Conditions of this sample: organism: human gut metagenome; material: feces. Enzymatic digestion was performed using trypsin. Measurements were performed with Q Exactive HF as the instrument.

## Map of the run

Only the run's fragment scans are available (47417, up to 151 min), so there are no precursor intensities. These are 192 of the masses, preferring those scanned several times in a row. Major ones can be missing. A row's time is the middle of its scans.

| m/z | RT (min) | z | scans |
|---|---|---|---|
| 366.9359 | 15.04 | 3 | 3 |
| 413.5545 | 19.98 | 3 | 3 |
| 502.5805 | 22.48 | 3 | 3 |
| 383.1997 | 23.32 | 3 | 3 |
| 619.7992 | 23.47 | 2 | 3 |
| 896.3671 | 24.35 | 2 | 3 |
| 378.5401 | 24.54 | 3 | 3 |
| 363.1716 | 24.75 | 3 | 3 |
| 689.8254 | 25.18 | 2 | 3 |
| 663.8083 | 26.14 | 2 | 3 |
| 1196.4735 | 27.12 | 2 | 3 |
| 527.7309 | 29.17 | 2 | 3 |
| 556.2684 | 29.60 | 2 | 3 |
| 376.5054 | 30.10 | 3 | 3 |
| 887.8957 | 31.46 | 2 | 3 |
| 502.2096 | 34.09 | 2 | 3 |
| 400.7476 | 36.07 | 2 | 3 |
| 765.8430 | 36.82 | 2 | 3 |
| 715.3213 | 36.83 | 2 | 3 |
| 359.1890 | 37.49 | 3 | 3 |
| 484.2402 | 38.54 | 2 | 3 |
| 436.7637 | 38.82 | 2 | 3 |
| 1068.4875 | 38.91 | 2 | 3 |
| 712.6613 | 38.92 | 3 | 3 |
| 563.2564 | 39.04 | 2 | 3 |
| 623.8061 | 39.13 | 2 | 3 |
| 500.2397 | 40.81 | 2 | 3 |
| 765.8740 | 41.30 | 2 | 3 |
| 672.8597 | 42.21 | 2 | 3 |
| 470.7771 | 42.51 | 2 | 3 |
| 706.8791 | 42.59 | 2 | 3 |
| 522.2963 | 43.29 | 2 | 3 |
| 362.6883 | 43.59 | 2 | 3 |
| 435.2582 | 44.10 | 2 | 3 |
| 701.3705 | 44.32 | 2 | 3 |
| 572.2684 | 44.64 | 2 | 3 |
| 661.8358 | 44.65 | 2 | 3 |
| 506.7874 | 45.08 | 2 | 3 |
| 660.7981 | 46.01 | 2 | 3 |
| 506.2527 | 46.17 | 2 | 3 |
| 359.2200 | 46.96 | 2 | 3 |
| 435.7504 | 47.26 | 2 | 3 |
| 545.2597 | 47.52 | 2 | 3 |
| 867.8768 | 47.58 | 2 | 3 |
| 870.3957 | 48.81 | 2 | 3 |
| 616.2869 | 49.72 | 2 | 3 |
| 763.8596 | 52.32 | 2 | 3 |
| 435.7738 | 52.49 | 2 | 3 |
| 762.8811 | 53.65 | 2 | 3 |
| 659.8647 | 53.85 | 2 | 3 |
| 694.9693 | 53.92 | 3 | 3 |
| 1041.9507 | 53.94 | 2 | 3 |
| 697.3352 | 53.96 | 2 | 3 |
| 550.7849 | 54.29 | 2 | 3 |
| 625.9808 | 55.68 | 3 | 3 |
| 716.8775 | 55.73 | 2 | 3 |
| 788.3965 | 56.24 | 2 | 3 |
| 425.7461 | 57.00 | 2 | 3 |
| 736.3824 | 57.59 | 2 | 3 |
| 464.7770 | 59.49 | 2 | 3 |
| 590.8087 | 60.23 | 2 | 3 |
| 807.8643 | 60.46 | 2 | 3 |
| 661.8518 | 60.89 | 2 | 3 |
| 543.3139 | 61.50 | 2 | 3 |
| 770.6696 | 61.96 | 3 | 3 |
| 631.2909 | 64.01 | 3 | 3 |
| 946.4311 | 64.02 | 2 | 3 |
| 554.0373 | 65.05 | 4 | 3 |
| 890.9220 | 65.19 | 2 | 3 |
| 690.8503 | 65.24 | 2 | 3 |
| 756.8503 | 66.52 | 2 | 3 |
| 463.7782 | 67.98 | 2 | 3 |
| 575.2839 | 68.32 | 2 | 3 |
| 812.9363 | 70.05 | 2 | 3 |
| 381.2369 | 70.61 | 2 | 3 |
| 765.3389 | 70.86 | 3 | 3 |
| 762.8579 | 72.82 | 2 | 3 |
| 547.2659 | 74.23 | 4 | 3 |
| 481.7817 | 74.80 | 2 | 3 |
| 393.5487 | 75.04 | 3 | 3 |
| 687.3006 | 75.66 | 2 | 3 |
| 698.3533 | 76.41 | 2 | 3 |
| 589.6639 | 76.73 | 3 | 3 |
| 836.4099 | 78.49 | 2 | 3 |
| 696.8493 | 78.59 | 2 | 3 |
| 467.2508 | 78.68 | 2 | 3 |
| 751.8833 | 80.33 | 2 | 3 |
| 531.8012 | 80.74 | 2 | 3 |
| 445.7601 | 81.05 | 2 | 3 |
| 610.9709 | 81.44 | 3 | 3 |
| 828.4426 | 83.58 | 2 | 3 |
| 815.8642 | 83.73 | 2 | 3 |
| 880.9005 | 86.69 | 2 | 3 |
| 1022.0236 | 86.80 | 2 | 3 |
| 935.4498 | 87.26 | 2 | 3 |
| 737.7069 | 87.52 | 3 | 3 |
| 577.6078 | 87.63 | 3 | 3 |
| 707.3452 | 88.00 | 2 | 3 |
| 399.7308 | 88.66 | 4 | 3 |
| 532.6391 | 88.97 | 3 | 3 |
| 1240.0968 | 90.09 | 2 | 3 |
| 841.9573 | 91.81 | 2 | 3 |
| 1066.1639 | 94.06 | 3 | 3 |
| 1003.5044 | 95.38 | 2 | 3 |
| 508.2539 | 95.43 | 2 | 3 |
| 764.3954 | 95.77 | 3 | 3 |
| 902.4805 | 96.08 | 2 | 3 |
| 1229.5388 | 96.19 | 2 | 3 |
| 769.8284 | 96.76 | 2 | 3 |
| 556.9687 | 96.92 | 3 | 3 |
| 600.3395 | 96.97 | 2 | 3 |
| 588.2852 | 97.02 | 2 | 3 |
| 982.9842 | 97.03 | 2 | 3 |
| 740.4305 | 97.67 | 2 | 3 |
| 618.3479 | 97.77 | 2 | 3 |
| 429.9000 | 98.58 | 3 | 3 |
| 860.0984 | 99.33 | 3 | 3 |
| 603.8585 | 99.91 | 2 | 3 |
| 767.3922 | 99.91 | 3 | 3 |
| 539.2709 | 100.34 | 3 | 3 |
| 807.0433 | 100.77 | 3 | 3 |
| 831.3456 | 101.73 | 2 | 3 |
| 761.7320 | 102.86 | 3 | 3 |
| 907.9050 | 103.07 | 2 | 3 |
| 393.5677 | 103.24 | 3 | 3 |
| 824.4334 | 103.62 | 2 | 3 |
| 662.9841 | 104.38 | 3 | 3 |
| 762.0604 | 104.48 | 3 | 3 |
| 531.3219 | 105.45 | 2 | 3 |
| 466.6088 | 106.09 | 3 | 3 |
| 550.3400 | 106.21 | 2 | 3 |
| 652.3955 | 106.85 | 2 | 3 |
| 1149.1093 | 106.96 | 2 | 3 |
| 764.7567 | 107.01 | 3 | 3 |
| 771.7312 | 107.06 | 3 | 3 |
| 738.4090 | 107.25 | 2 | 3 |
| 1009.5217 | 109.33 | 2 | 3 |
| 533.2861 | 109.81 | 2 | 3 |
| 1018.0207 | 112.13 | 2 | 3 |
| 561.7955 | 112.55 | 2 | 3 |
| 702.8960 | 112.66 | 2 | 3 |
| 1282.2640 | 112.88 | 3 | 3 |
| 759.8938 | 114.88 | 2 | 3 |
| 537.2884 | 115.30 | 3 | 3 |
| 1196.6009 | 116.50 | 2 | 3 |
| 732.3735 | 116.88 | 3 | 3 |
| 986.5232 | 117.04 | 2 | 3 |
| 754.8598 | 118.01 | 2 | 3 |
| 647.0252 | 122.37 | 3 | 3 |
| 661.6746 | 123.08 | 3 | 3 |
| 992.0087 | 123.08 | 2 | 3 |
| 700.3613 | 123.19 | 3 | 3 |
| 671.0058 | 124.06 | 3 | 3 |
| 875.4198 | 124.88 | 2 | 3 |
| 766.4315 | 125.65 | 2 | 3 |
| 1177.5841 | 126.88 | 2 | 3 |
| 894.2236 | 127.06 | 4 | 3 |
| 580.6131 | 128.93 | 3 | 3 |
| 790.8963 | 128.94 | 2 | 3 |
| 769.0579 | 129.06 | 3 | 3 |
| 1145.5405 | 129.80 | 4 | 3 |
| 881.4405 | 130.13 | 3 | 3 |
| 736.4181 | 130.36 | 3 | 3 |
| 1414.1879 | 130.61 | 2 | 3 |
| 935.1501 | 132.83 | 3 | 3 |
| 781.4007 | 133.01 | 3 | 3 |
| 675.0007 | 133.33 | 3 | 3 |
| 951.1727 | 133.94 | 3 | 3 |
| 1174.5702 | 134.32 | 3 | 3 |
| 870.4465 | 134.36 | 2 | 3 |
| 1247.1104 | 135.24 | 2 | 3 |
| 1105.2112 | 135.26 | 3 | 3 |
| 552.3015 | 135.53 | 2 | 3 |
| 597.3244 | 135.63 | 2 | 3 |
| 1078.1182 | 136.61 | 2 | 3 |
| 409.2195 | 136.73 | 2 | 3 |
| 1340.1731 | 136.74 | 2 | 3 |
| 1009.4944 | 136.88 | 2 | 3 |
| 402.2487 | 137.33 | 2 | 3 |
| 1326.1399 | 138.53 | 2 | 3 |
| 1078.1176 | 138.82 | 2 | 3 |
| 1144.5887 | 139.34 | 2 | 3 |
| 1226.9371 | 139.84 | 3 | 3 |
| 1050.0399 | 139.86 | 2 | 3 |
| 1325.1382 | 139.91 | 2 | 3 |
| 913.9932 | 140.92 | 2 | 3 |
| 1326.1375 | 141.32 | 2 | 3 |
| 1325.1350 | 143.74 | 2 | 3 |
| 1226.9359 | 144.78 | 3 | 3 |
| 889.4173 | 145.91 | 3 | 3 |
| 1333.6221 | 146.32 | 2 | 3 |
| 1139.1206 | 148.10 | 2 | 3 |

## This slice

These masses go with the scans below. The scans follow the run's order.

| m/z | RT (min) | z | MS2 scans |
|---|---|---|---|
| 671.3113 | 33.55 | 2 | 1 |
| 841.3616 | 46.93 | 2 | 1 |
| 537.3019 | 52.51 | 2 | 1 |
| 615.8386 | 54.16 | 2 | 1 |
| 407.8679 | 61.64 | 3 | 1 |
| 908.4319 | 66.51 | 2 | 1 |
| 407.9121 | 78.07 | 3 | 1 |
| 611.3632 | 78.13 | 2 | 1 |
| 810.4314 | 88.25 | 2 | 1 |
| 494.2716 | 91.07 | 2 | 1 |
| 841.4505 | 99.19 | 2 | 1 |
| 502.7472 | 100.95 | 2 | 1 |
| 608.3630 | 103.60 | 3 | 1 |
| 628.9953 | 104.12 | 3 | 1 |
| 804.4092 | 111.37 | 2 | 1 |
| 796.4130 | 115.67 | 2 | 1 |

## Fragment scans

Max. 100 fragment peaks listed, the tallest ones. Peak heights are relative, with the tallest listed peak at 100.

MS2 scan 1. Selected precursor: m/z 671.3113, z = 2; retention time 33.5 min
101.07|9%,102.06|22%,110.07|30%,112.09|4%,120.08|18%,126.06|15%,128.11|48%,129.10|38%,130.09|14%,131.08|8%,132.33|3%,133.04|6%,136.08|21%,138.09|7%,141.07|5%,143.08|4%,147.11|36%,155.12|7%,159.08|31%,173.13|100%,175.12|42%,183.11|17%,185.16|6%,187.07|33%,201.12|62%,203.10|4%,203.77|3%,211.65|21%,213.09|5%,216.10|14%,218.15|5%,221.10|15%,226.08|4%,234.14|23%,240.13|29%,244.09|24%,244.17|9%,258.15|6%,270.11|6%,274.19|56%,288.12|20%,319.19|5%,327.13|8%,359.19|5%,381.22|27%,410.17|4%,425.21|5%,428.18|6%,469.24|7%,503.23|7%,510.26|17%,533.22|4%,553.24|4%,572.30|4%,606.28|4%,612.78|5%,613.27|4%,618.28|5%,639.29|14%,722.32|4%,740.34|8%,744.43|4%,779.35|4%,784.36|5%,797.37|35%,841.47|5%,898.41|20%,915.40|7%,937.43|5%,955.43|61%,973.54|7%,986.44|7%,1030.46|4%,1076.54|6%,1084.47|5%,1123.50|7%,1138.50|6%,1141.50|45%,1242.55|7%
Proposed peptide: VTGEGTGTEEFSK
Posterior probability: 99%
Peak identities:
m/z 102.06: immonium E
m/z 120.08: immonium F
m/z 129.10: y1-H2O
m/z 130.09: y1-NH3
m/z 131.08: int(TG-CO)
m/z 141.07: int(TG-H2O)
m/z 147.11: y1
m/z 159.08: int(TG)
m/z 173.13: a2
m/z 183.11: b2-H2O
m/z 187.07: int(GE)
m/z 201.12: b2
m/z 216.10: int(GTG)
m/z 226.08: int(GEG-H2O)
m/z 234.14: y2
m/z 240.13: b3-H2O
m/z 244.09: int(GEG)
m/z 258.15: b3
m/z 270.11: int(TGE-H2O)
m/z 288.12: int(TGE)
m/z 381.22: y3
m/z 510.26: y4
m/z 612.78: y12-H2O++
m/z 613.27: y12-NH3++
m/z 639.29: y5
m/z 740.34: y6
m/z 779.35: y7-H2O
m/z 797.37: y7
m/z 898.41: y8
m/z 937.43: y9-H2O
m/z 955.43: y9
m/z 1084.47: y10
m/z 1123.50: y11-H2O
m/z 1141.50: y11
m/z 1242.55: y12

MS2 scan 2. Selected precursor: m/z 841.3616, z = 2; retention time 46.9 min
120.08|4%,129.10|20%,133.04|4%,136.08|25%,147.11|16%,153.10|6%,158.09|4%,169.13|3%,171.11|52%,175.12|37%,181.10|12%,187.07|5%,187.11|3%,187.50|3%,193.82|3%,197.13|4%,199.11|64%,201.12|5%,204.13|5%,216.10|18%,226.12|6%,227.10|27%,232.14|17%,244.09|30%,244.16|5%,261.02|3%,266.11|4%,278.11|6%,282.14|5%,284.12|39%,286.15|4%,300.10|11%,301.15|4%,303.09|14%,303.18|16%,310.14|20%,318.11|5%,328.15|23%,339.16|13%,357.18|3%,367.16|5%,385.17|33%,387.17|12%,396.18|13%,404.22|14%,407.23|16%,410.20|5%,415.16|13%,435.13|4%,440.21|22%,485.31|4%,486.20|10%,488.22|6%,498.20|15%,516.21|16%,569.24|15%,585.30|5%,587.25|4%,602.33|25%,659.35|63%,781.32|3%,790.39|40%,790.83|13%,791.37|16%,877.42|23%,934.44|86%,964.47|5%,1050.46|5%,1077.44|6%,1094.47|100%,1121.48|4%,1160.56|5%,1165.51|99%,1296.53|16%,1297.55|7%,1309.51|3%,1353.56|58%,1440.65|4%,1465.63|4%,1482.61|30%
Proposed peptide: TPEGMAC[Carbamidomethyl]GSMGPTTAGR as its M+1 isotope
Posterior probability: 99%
Peak identities:
m/z 133.04: immonium C(cam)
m/z 158.09: y1-NH3
m/z 171.11: a2
m/z 175.12: y1
m/z 181.10: b2-H2O
m/z 187.07: int(EG)
m/z 199.11: b2
m/z 227.10: int(PE)
m/z 232.14: y2
m/z 266.11: int(PEG-H2O)
m/z 284.12: int(PEG)
m/z 286.15: y3-NH3
m/z 300.10: int(EGM-H2O)
m/z 303.18: y3
m/z 310.14: b3-H2O
m/z 318.11: int(EGM)
m/z 328.15: b3
m/z 357.18: a4
m/z 367.16: b4-H2O
m/z 385.17: b4
m/z 387.17: int(MGPT)
m/z 404.22: y4
m/z 415.16: int(PEGM)
m/z 486.20: int(PEGMA)
m/z 488.22: a5
m/z 498.20: b5-H2O
m/z 516.21: b5
m/z 569.24: b6-H2O
m/z 585.30: y6-NH3
m/z 587.25: b6
m/z 602.33: y6
m/z 659.35: y7
m/z 790.39: y8
m/z 877.42: y9
m/z 934.44: y10
m/z 1077.44: y11-NH3
m/z 1094.47: y11
m/z 1165.51: y12
m/z 1353.56: y14
m/z 1482.61: y15

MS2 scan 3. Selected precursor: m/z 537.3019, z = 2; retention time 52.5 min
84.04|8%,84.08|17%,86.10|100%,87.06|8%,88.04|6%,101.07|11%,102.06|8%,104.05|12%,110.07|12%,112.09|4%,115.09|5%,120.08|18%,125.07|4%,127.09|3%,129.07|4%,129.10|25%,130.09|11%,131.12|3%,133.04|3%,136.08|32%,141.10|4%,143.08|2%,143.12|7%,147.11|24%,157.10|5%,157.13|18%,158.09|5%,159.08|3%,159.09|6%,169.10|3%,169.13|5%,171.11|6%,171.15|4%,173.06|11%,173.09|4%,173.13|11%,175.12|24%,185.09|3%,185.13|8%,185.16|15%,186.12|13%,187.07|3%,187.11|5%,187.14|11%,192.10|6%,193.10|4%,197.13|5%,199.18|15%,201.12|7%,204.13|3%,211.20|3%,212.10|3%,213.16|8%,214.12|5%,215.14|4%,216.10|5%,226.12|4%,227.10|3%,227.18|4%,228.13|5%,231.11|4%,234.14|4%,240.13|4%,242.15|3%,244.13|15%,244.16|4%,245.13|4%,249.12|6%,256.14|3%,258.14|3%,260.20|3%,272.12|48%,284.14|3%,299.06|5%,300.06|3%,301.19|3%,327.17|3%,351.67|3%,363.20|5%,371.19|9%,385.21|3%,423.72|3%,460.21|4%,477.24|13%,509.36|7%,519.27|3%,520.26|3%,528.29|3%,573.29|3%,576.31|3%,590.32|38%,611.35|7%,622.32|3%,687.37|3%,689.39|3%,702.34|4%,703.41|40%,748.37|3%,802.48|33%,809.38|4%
Proposed peptide: DGVILVNTSR
Posterior probability: 99%
Peak identities:
m/z 86.10: immonium L/I
m/z 87.06: immonium N
m/z 88.04: a1
m/z 112.09: immonium R-NH3
m/z 158.09: y1-NH3
m/z 173.06: b2
m/z 175.12: y1
m/z 244.13: a3
m/z 245.13: y2-NH3
m/z 272.12: b3
m/z 363.20: y3
m/z 385.21: b4
m/z 460.21: y4-NH3
m/z 477.24: y4
m/z 576.31: y5
m/z 689.39: y6
m/z 802.48: y7

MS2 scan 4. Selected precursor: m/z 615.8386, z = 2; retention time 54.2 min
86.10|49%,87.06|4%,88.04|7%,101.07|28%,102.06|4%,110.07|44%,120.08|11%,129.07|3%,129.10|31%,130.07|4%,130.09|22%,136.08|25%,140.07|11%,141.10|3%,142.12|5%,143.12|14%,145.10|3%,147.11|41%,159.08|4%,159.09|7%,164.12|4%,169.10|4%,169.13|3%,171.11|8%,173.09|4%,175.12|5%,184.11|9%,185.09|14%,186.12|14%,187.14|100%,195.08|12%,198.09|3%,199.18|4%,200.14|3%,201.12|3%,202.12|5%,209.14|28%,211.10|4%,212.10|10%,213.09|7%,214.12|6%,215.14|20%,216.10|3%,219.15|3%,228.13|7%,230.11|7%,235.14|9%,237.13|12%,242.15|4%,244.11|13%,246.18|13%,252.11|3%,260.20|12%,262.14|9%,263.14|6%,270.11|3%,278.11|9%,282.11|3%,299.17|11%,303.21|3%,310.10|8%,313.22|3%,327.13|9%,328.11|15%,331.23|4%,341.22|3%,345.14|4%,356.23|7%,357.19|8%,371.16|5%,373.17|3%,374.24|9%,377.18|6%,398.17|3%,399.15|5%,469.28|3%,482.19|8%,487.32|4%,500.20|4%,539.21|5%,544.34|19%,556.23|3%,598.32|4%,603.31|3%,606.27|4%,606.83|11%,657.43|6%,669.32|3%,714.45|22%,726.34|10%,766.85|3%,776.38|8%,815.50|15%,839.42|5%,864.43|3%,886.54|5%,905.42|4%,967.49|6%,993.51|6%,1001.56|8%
Proposed peptide: QTDATGLGLQVK
Posterior probability: 99%
Peak identities:
m/z 86.10: immonium L/I
m/z 88.04: immonium D
m/z 101.07: a1
m/z 129.10: y1-H2O
m/z 130.09: y1-NH3
m/z 147.11: y1
m/z 202.12: a2
m/z 212.10: b2-H2O
m/z 213.09: b2-NH3
m/z 228.13: int(GLG)
m/z 230.11: b2
m/z 246.18: y2
m/z 299.17: int(GLQ)
m/z 327.13: b3-H2O
m/z 328.11: b3-NH3
m/z 341.22: int(LQV)
m/z 345.14: b3
m/z 356.23: y3-H2O
m/z 374.24: y3
m/z 398.17: b4-H2O
m/z 399.15: b4-NH3
m/z 487.32: y4
m/z 500.20: b5-NH3
m/z 544.34: y5
m/z 556.23: b6-H2O
m/z 606.83: parent-H2O++
m/z 657.43: y6
m/z 669.32: b7-H2O
m/z 714.45: y7
m/z 726.34: b8-H2O
m/z 815.50: y8
m/z 839.42: b9-H2O
m/z 886.54: y9
m/z 967.49: b10-H2O
m/z 1001.56: y10

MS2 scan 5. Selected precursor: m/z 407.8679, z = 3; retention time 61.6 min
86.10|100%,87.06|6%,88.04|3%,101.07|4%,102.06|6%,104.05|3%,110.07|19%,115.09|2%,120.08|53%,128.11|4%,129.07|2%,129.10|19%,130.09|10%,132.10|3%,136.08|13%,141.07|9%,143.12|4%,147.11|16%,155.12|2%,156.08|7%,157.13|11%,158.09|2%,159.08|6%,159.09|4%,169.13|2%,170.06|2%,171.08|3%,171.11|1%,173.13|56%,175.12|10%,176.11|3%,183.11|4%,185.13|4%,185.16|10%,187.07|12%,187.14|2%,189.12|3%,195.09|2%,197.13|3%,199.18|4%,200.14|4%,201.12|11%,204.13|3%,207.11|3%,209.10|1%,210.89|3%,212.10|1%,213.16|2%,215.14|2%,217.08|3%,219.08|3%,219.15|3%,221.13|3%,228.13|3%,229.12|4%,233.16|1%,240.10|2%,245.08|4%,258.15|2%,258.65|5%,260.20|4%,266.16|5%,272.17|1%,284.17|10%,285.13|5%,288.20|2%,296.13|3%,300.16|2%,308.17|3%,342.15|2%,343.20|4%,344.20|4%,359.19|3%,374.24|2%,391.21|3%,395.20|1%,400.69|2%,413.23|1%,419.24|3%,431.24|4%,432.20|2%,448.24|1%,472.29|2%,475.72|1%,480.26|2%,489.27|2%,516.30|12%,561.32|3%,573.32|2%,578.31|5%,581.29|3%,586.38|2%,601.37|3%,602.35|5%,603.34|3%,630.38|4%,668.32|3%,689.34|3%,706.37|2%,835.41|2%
Proposed peptide: SLADEQFFHK
Posterior probability: 99%
Peak identities:
m/z 86.10: immonium L/I
m/z 88.04: immonium D
m/z 101.07: immonium Q
m/z 102.06: immonium E
m/z 110.07: immonium H
m/z 120.08: immonium F
m/z 129.10: y1-H2O
m/z 130.09: y1-NH3
m/z 147.11: y1
m/z 157.13: int(LA-CO)
m/z 159.08: int(AD-CO)
m/z 173.13: a2
m/z 183.11: b2-H2O
m/z 185.13: int(LA)
m/z 187.07: int(AD)
m/z 201.12: b2
m/z 217.08: int(DE-CO)
m/z 245.08: int(DE)
m/z 266.16: y2-H2O
m/z 284.17: y2
m/z 285.13: int(FH)
m/z 300.16: int(LAD)
m/z 413.23: y3-H2O
m/z 431.24: y3
m/z 432.20: int(FFH)
m/z 475.72: y7++
m/z 578.31: y4
m/z 689.34: y5-NH3
m/z 706.37: y5
m/z 835.41: y6

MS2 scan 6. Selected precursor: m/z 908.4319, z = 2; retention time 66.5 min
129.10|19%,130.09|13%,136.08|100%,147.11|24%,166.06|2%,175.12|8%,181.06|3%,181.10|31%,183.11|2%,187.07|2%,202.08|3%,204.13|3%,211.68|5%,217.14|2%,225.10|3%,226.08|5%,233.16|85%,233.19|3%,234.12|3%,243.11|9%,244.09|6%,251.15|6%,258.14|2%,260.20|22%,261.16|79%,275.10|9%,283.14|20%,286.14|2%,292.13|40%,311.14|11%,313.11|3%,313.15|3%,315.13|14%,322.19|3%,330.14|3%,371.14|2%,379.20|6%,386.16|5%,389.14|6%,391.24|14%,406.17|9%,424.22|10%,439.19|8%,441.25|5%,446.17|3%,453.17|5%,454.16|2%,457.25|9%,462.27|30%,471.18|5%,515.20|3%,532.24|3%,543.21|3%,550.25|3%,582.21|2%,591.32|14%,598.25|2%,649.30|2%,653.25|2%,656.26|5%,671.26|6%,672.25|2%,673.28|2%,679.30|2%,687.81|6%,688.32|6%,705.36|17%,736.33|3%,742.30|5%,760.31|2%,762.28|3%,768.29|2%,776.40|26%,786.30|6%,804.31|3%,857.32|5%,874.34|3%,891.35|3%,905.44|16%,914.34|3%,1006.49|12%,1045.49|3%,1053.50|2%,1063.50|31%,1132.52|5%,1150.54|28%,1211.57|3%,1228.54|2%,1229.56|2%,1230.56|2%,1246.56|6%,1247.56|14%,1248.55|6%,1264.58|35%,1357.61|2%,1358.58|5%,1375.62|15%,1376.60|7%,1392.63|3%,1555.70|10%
Proposed peptide: IFYQNSGTEANEAMIK
Posterior probability: 99%
Peak identities:
m/z 129.10: y1-H2O
m/z 130.09: y1-NH3
m/z 136.08: immonium Y
m/z 147.11: y1
m/z 202.08: int(NS)
m/z 226.08: int(NE-H2O)
m/z 233.16: a2
m/z 243.11: int(QN)
m/z 244.09: int(NE)
m/z 260.20: y2
m/z 261.16: b2
m/z 283.14: int(FY-CO)
m/z 292.13: int(YQ)
m/z 311.14: int(FY)
m/z 315.13: int(EAN)
m/z 330.14: int(QNS)
m/z 386.16: int(ANEA)
m/z 391.24: y3
m/z 406.17: int(YQN)
m/z 424.22: b3
m/z 439.19: int(FYQ)
m/z 446.17: int(NEAM)
m/z 462.27: y4
m/z 591.32: y5
m/z 649.30: b5-NH3
m/z 687.81: y13-H2O++
m/z 688.32: y13-H2O++ 13C
m/z 705.36: y6
m/z 736.33: b6-NH3
m/z 776.40: y7
m/z 905.44: y8
m/z 1006.49: y9
m/z 1045.49: y10-H2O
m/z 1063.50: y10
m/z 1150.54: y11
m/z 1246.56: y12-H2O
m/z 1247.56: y12-NH3
m/z 1264.58: y12
m/z 1375.62: y13-NH3
m/z 1392.63: y13
m/z 1555.70: y14

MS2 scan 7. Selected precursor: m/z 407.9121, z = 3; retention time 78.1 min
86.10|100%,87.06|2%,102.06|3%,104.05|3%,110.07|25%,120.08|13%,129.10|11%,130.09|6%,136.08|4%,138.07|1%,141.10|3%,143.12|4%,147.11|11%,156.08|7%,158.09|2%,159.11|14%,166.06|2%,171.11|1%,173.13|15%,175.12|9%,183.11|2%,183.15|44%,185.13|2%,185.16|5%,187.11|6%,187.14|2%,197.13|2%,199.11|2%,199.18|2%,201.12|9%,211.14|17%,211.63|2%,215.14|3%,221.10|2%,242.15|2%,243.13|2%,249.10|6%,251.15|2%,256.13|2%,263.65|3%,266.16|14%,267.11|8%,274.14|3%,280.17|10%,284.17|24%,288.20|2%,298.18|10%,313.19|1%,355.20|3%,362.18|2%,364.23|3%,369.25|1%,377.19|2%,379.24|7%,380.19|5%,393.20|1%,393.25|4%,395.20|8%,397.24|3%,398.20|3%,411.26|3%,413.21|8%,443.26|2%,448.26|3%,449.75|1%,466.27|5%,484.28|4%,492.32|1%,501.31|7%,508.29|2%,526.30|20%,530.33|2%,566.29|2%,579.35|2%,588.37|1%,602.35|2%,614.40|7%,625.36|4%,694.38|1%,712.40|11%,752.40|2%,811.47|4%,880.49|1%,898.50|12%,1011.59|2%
Proposed peptide: LPISVSVLEHK
Posterior probability: 99%
Peak identities:
m/z 86.10: immonium L/I
m/z 102.06: immonium E
m/z 110.07: immonium H
m/z 129.10: y1-H2O
m/z 130.09: y1-NH3
m/z 147.11: y1
m/z 159.11: int(SV-CO)
m/z 173.13: int(IS-CO)
m/z 183.11: int(IS-H2O)
m/z 183.15: a2
m/z 187.11: int(SV)
m/z 201.12: int(IS)
m/z 211.14: b2
m/z 215.14: int(LE-CO)
m/z 243.13: int(LE)
m/z 249.10: int(EH-H2O)
m/z 256.13: int(SVS-H2O)
m/z 263.65: y4++
m/z 266.16: y2-H2O
m/z 267.11: int(EH)
m/z 274.14: int(SVS)
m/z 280.17: int(PIS-H2O)
m/z 284.17: y2
m/z 298.18: int(PIS)
m/z 313.19: y5++
m/z 362.18: int(LEH-H2O)
m/z 380.19: int(LEH)
m/z 393.25: b4-H2O
m/z 395.20: y3-H2O
m/z 397.24: int(PISV)
m/z 411.26: b4
m/z 413.21: y3
m/z 449.75: y8++
m/z 484.28: int(PISVS)
m/z 492.32: b5-H2O
m/z 508.29: y4-H2O
m/z 526.30: y4
m/z 579.35: b6-H2O
m/z 625.36: y5
m/z 712.40: y6
m/z 811.47: y7
m/z 880.49: y8-H2O
m/z 898.50: y8
m/z 1011.59: y9

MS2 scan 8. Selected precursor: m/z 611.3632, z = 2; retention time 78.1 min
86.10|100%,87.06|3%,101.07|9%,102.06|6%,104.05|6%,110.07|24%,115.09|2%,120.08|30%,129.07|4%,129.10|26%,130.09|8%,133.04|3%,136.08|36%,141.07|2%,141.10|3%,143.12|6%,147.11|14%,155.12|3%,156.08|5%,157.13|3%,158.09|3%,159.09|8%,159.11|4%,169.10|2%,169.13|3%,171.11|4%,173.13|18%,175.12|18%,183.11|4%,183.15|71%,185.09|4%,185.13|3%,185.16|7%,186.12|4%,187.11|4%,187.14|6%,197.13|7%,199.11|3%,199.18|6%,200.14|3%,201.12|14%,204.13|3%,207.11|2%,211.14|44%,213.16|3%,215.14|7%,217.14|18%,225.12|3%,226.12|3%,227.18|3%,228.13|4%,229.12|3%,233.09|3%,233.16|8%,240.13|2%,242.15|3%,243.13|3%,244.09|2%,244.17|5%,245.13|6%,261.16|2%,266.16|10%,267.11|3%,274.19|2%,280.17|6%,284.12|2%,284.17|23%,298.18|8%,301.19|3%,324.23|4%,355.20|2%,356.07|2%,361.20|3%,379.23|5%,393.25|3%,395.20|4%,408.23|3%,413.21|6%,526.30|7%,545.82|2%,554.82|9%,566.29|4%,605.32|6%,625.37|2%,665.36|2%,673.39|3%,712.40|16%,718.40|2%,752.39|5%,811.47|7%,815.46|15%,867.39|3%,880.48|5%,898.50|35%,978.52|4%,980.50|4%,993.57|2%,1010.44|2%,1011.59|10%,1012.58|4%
The same neutral mass as scan 7, at another charge and at about the same time. Recurring here: scan 7's y2, y3, y4, y5, y6, y7, y8 and y9.
Proposed peptide: LPISVSVLEHK
Posterior probability: 99%
Peak identities:
m/z 86.10: immonium L/I
m/z 102.06: immonium E
m/z 110.07: immonium H
m/z 129.10: y1-H2O
m/z 130.09: y1-NH3
m/z 147.11: y1
m/z 159.11: int(SV-CO)
m/z 169.10: int(SV-H2O)
m/z 173.13: int(IS-CO)
m/z 183.11: int(IS-H2O)
m/z 183.15: a2
m/z 185.16: int(VL-CO)
m/z 187.11: int(SV)
m/z 201.12: int(IS)
m/z 211.14: b2
m/z 213.16: int(VL)
m/z 215.14: int(LE-CO)
m/z 225.12: int(LE-H2O)
m/z 243.13: int(LE)
m/z 266.16: y2-H2O
m/z 267.11: int(EH)
m/z 280.17: int(PIS-H2O)
m/z 284.17: y2
m/z 298.18: int(PIS)
m/z 324.23: b3
m/z 393.25: b4-H2O
m/z 395.20: y3-H2O
m/z 413.21: y3
m/z 526.30: y4
m/z 545.82: y10-H2O++
m/z 554.82: y10++
m/z 625.37: y5
m/z 712.40: y6
m/z 811.47: y7
m/z 880.48: y8-H2O
m/z 898.50: y8
m/z 993.57: y9-H2O
m/z 1011.59: y9

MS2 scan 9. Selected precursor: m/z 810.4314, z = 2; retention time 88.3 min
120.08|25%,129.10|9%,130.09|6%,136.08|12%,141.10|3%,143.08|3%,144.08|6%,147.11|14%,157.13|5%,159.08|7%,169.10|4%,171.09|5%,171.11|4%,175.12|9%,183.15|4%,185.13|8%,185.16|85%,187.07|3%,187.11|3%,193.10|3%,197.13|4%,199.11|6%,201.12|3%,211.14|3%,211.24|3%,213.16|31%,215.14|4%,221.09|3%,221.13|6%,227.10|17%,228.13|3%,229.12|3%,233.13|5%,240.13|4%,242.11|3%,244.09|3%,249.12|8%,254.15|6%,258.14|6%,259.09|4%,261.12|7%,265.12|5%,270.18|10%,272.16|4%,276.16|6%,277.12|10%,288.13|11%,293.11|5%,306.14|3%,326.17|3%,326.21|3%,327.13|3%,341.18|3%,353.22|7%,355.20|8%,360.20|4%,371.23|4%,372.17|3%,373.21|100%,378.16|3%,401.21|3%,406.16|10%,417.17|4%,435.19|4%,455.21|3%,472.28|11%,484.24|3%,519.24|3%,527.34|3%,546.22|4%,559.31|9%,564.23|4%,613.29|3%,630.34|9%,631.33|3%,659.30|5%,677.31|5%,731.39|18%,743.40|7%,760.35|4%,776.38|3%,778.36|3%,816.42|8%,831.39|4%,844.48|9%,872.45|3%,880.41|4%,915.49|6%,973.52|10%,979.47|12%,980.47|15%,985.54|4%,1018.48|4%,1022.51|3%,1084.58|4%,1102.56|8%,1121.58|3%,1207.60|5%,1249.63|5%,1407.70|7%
Proposed peptide: unknown

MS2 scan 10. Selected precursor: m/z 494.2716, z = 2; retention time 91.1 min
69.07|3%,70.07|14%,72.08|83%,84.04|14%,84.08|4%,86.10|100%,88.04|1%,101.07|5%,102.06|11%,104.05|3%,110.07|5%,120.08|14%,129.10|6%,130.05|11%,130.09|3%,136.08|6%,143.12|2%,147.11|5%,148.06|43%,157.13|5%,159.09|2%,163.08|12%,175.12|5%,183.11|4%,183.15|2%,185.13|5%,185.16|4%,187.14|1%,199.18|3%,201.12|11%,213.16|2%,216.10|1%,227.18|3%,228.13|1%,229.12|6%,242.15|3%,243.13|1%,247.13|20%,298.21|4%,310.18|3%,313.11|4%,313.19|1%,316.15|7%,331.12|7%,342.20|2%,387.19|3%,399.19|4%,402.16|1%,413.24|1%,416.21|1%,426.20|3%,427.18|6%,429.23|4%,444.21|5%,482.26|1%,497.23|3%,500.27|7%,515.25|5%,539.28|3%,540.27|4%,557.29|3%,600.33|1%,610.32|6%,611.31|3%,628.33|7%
Proposed peptide: QSDILAIVE
Posterior probability: 99%
Peak identities:
m/z 72.08: immonium V
m/z 84.04: immonium E-H2O
m/z 86.10: immonium L/I
m/z 88.04: immonium D
m/z 101.07: a1
m/z 102.06: immonium E
m/z 130.05: y1-H2O
m/z 148.06: y1
m/z 157.13: int(LA-CO)
m/z 185.13: int(LA)
m/z 185.16: int(IV-CO)
m/z 199.18: int(IL-CO)
m/z 213.16: int(IV)
m/z 216.10: b2
m/z 227.18: int(IL)
m/z 229.12: y2-H2O
m/z 247.13: y2
m/z 298.21: int(ILA)
m/z 313.11: b3-H2O
m/z 316.15: int(SDI)
m/z 331.12: b3
m/z 342.20: y3-H2O
m/z 413.24: y4-H2O
m/z 416.21: a4
m/z 426.20: b4-H2O
m/z 427.18: b4-NH3
m/z 429.23: int(SDIL)
m/z 444.21: b4
m/z 539.28: b5-H2O
m/z 540.27: b5-NH3
m/z 557.29: b5
m/z 600.33: a6
m/z 610.32: b6-H2O
m/z 611.31: b6-NH3
m/z 628.33: b6

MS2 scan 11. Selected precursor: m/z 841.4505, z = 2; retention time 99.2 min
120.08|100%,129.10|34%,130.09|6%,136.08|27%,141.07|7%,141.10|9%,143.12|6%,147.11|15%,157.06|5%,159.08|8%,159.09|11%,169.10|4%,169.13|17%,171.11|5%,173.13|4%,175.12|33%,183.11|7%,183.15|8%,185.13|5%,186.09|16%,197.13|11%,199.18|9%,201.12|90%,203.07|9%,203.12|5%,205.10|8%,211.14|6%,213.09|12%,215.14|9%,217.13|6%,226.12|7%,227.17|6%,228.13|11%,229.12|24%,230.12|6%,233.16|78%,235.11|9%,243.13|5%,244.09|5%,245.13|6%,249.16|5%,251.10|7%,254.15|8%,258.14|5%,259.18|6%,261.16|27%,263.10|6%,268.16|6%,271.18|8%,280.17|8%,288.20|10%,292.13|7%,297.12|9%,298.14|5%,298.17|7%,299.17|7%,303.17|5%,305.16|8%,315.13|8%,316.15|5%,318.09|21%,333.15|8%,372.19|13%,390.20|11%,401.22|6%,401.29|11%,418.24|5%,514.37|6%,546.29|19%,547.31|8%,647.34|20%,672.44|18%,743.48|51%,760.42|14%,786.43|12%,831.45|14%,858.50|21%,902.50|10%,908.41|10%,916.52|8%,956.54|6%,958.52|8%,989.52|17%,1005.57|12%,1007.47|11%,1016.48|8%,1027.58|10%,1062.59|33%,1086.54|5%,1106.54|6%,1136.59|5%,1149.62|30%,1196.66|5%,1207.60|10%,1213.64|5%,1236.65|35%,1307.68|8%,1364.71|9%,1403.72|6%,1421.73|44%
Proposed peptide: FIGGASSGFDAGTIILR
Posterior probability: 99%
Peak identities:
m/z 120.08: immonium F
m/z 175.12: y1
m/z 186.09: int(GGA)
m/z 228.13: int(IGG)
m/z 233.16: a2
m/z 244.09: int(DAG)
m/z 261.16: b2
m/z 271.18: y2-NH3
m/z 288.20: y2
m/z 292.13: int(SGF)
m/z 299.17: int(IGGA)
m/z 401.29: y3
m/z 514.37: y4
m/z 672.44: y6
m/z 743.48: y7
m/z 858.50: y8
m/z 1005.57: y9
m/z 1062.59: y10
m/z 1149.62: y11
m/z 1236.65: y12
m/z 1364.71: y14
m/z 1403.72: y15-H2O
m/z 1421.73: y15

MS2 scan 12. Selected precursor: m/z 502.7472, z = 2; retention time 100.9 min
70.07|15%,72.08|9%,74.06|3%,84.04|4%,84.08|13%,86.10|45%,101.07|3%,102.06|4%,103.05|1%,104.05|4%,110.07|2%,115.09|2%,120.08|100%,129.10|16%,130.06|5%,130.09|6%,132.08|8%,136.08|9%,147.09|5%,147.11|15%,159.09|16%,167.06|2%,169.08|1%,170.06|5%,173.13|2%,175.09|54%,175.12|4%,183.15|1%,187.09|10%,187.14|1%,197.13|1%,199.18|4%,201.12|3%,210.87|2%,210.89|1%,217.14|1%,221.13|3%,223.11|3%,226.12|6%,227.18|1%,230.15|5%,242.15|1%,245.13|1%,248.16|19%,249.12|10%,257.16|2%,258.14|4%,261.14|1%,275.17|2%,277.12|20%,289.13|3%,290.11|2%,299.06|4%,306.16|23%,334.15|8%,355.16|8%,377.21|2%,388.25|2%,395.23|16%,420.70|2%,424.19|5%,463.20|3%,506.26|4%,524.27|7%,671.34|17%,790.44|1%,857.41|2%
Proposed peptide: FWFEFTK
Posterior probability: 99%
Peak identities:
m/z 74.06: immonium T
m/z 84.04: immonium E-H2O
m/z 84.08: immonium K-NH3
m/z 102.06: immonium E
m/z 120.08: immonium F
m/z 129.10: y1-H2O
m/z 130.09: y1-NH3
m/z 147.11: y1
m/z 159.09: immonium W
m/z 221.13: int(FT-CO)
m/z 230.15: y2-H2O
m/z 248.16: y2
m/z 249.12: int(FT)
m/z 277.12: int(FE)
m/z 306.16: a2
m/z 334.15: b2
m/z 377.21: y3-H2O
m/z 395.23: y3
m/z 420.70: y6-NH3++
m/z 424.19: int(FEF)
m/z 463.20: int(WFE)
m/z 506.26: y4-H2O
m/z 524.27: y4
m/z 671.34: y5
m/z 857.41: y6

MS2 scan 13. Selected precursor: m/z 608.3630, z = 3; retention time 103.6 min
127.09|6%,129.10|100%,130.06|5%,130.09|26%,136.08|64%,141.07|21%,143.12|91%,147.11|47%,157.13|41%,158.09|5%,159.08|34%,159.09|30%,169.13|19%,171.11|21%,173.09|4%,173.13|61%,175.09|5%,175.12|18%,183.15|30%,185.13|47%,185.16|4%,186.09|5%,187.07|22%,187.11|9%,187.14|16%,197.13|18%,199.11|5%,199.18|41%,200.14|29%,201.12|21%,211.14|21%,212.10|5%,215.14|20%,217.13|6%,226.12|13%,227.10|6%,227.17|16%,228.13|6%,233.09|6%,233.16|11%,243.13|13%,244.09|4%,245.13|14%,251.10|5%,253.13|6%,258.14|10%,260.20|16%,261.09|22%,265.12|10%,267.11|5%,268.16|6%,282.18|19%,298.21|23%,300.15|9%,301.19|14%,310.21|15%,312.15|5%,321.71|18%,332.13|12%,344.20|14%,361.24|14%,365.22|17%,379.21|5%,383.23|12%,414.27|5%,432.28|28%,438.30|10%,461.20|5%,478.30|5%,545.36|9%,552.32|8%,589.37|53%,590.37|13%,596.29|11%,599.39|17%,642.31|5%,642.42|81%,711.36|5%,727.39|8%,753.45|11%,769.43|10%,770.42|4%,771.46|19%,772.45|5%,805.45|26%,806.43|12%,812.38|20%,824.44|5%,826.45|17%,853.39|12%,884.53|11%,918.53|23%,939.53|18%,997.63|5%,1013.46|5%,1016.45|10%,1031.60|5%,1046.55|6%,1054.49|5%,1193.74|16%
Proposed peptide: GIMEAKPVLLEPIATLK
Posterior probability: 99%
Peak identities:
m/z 129.10: y1-H2O
m/z 130.09: y1-NH3
m/z 143.12: a2
m/z 147.11: y1
m/z 171.11: b2
m/z 260.20: y2
m/z 282.18: int(PIA)
m/z 310.21: int(PVL)
m/z 321.71: y6++
m/z 332.13: int(MEA)
m/z 361.24: y3
m/z 383.23: int(PIAT)
m/z 414.27: y4-H2O
m/z 432.28: y4
m/z 438.30: int(KPVL)
m/z 545.36: y5
m/z 642.42: y6
m/z 727.39: b7
m/z 753.45: y7-H2O
m/z 771.46: y7
m/z 826.45: b8
m/z 884.53: y8
m/z 939.53: b9
m/z 997.63: y9
m/z 1193.74: y11

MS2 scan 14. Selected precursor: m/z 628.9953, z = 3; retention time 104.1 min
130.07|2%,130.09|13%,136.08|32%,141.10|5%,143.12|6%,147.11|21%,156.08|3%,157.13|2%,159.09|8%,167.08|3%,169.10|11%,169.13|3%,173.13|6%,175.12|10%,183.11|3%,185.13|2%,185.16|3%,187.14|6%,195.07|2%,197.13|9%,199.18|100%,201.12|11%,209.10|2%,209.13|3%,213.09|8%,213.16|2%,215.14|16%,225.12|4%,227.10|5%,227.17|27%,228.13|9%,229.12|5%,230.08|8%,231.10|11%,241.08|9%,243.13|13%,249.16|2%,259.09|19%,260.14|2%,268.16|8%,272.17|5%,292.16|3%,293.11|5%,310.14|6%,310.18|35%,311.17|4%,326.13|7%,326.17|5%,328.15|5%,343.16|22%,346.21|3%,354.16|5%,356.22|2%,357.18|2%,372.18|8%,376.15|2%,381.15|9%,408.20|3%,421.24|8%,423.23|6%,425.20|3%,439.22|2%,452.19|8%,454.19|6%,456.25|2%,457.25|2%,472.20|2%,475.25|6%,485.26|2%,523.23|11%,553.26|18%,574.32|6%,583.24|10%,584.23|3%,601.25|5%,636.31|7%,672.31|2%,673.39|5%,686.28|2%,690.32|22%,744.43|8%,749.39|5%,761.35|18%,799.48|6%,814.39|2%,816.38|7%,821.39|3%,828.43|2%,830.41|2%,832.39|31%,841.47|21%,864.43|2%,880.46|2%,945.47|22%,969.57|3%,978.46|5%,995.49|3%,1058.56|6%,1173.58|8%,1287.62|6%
Proposed peptide: LIEELNDLLAAHGADYK
Posterior probability: 99%
Peak identities:
m/z 130.09: y1-NH3
m/z 136.08: immonium Y
m/z 147.11: y1
m/z 157.13: int(LA-CO)
m/z 185.13: int(LA)
m/z 199.18: a2
m/z 201.12: int(DL-CO)
m/z 209.10: int(AH)
m/z 215.14: int(IE-CO)
m/z 225.12: int(IE-H2O)
m/z 227.17: b2
m/z 228.13: int(LN)
m/z 229.12: int(DL)
m/z 230.08: int(ND)
m/z 231.10: int(EE-CO)
m/z 241.08: int(EE-H2O)
m/z 243.13: int(IE)
m/z 259.09: int(EE)
m/z 292.16: y2-H2O
m/z 310.18: y2
m/z 343.16: int(LND)
m/z 356.22: b3
m/z 357.18: int(ELN)
m/z 372.18: y7-H2O++
m/z 381.15: int(HGAD)
m/z 425.20: y3
m/z 456.25: int(LNDL)
m/z 472.20: int(ELND)
m/z 485.26: b4
m/z 553.26: y5
m/z 672.31: y6-H2O
m/z 690.32: y6
m/z 761.35: y7
m/z 814.39: y8-H2O
m/z 821.39: y15-NH3++
m/z 832.39: y8
m/z 945.47: y9
m/z 1058.56: y10
m/z 1173.58: y11
m/z 1287.62: y12

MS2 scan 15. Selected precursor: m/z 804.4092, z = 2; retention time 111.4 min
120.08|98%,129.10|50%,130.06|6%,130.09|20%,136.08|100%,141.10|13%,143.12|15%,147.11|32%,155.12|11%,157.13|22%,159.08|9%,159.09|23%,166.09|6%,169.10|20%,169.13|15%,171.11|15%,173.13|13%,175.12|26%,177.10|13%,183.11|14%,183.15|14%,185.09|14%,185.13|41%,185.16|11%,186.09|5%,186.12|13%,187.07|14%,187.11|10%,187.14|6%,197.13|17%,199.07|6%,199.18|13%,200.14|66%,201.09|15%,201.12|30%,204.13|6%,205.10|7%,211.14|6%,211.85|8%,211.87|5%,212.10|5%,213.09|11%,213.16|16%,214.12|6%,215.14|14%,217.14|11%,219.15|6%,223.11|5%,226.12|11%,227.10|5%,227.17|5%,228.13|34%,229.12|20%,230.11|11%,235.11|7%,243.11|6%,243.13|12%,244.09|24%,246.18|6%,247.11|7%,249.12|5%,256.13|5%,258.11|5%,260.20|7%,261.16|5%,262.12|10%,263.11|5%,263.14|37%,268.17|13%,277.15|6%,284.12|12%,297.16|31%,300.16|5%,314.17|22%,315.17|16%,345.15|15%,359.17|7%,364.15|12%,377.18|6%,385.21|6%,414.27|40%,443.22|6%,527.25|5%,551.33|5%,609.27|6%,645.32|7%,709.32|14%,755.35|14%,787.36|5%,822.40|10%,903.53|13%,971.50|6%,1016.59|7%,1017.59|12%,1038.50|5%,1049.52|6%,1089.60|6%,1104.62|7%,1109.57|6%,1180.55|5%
Proposed peptide: NISLMNLLTM[Oxidation]EQGK
Posterior probability: 99%
Peak identities:
m/z 129.10: y1-H2O
m/z 130.09: y1-NH3
m/z 147.11: y1
m/z 186.12: y2-H2O
m/z 187.11: y2-NH3
m/z 200.14: a2
m/z 204.13: y2
m/z 228.13: b2
m/z 297.16: b3-H2O
m/z 315.17: b3
m/z 443.22: y4-H2O
m/z 645.32: y6-CH4SO
m/z 709.32: y6
m/z 822.40: y7
m/z 1049.52: y9
m/z 1180.55: y10

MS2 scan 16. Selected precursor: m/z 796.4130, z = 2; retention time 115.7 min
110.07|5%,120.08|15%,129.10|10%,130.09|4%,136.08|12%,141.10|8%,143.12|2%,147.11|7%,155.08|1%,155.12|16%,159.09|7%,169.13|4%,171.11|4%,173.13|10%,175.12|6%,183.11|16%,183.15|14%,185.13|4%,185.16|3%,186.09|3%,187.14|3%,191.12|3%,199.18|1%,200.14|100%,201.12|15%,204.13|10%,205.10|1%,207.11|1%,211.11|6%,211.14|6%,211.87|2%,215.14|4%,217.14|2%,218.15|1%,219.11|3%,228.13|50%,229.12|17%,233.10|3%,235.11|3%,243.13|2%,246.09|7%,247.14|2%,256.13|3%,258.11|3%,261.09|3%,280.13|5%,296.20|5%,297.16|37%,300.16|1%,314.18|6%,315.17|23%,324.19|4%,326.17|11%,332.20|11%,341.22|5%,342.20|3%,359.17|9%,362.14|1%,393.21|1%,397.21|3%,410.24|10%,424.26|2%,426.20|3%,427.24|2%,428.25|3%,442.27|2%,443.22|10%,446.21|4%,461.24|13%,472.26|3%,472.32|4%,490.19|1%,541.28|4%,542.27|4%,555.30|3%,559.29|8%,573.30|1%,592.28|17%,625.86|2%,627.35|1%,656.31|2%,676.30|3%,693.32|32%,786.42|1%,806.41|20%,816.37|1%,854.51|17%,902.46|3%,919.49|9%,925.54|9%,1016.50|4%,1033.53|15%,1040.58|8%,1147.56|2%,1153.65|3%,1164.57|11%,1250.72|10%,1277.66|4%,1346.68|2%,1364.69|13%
Against scan 15, the neutral mass is about 15.99 Da lighter. The peaks in common include that scan's b2, b3, y1 and y2. Shifted by that mass: scan 15's y6 to 693.32, y7 to 806.41, y9 to 1033.53, y10 to 1164.57.
Proposed peptide: NISLMNLLTMEQGK
Posterior probability: 99%
Peak identities:
m/z 129.10: y1-H2O
m/z 130.09: y1-NH3
m/z 147.11: y1
m/z 173.13: int(IS-CO)
m/z 183.11: int(IS-H2O)
m/z 186.09: int(QG)
m/z 187.14: int(LT-CO)
m/z 200.14: a2
m/z 201.12: int(IS)
m/z 204.13: y2
m/z 205.10: int(TM-CO)
m/z 211.11: b2-NH3
m/z 215.14: int(LT)
m/z 228.13: b2
m/z 233.10: int(TM)
m/z 246.09: int(MN)
m/z 258.11: int(EQ)
m/z 261.09: int(ME)
m/z 297.16: b3-H2O
m/z 314.18: y3-H2O
m/z 315.17: b3
m/z 332.20: y3
m/z 341.22: int(NLL)
m/z 359.17: int(LMN)
m/z 362.14: int(TME)
m/z 410.24: b4-H2O
m/z 428.25: b4
m/z 442.27: int(NLLT)
m/z 443.22: y4-H2O
m/z 446.21: int(SLMN)
m/z 461.24: y4
m/z 472.26: int(LMNL)
m/z 490.19: int(TMEQ)
m/z 541.28: b5-H2O
m/z 542.27: b5-NH3
m/z 559.29: b5
m/z 592.28: y5
m/z 656.31: b6-NH3
m/z 676.30: y6-NH3
m/z 693.32: y6
m/z 786.42: b7
m/z 806.41: y7
m/z 902.46: y8-NH3
m/z 919.49: y8
m/z 1016.50: y9-NH3
m/z 1033.53: y9
m/z 1164.57: y10
m/z 1277.66: y11
m/z 1346.68: y12-H2O
m/z 1364.69: y12

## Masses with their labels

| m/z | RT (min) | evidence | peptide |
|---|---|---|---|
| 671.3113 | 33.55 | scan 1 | VTGEGTGTEEFSK |
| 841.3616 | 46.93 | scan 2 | TPEGMAC[Carbamidomethyl]GSMGPTTAGR as its M+1 isotope |
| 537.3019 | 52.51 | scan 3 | DGVILVNTSR |
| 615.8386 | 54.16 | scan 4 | QTDATGLGLQVK |
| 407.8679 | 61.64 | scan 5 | SLADEQFFHK |
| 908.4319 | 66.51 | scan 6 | IFYQNSGTEANEAMIK |
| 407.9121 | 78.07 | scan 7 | LPISVSVLEHK |
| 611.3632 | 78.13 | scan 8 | LPISVSVLEHK |
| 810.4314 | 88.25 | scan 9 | not assigned |
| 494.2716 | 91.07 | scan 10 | QSDILAIVE |
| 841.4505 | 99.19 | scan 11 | FIGGASSGFDAGTIILR |
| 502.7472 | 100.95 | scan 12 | FWFEFTK |
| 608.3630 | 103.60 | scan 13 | GIMEAKPVLLEPIATLK |
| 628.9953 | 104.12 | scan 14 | LIEELNDLLAAHGADYK |
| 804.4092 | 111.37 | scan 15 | NISLMNLLTM[Oxidation]EQGK |
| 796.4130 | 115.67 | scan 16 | NISLMNLLTMEQGK |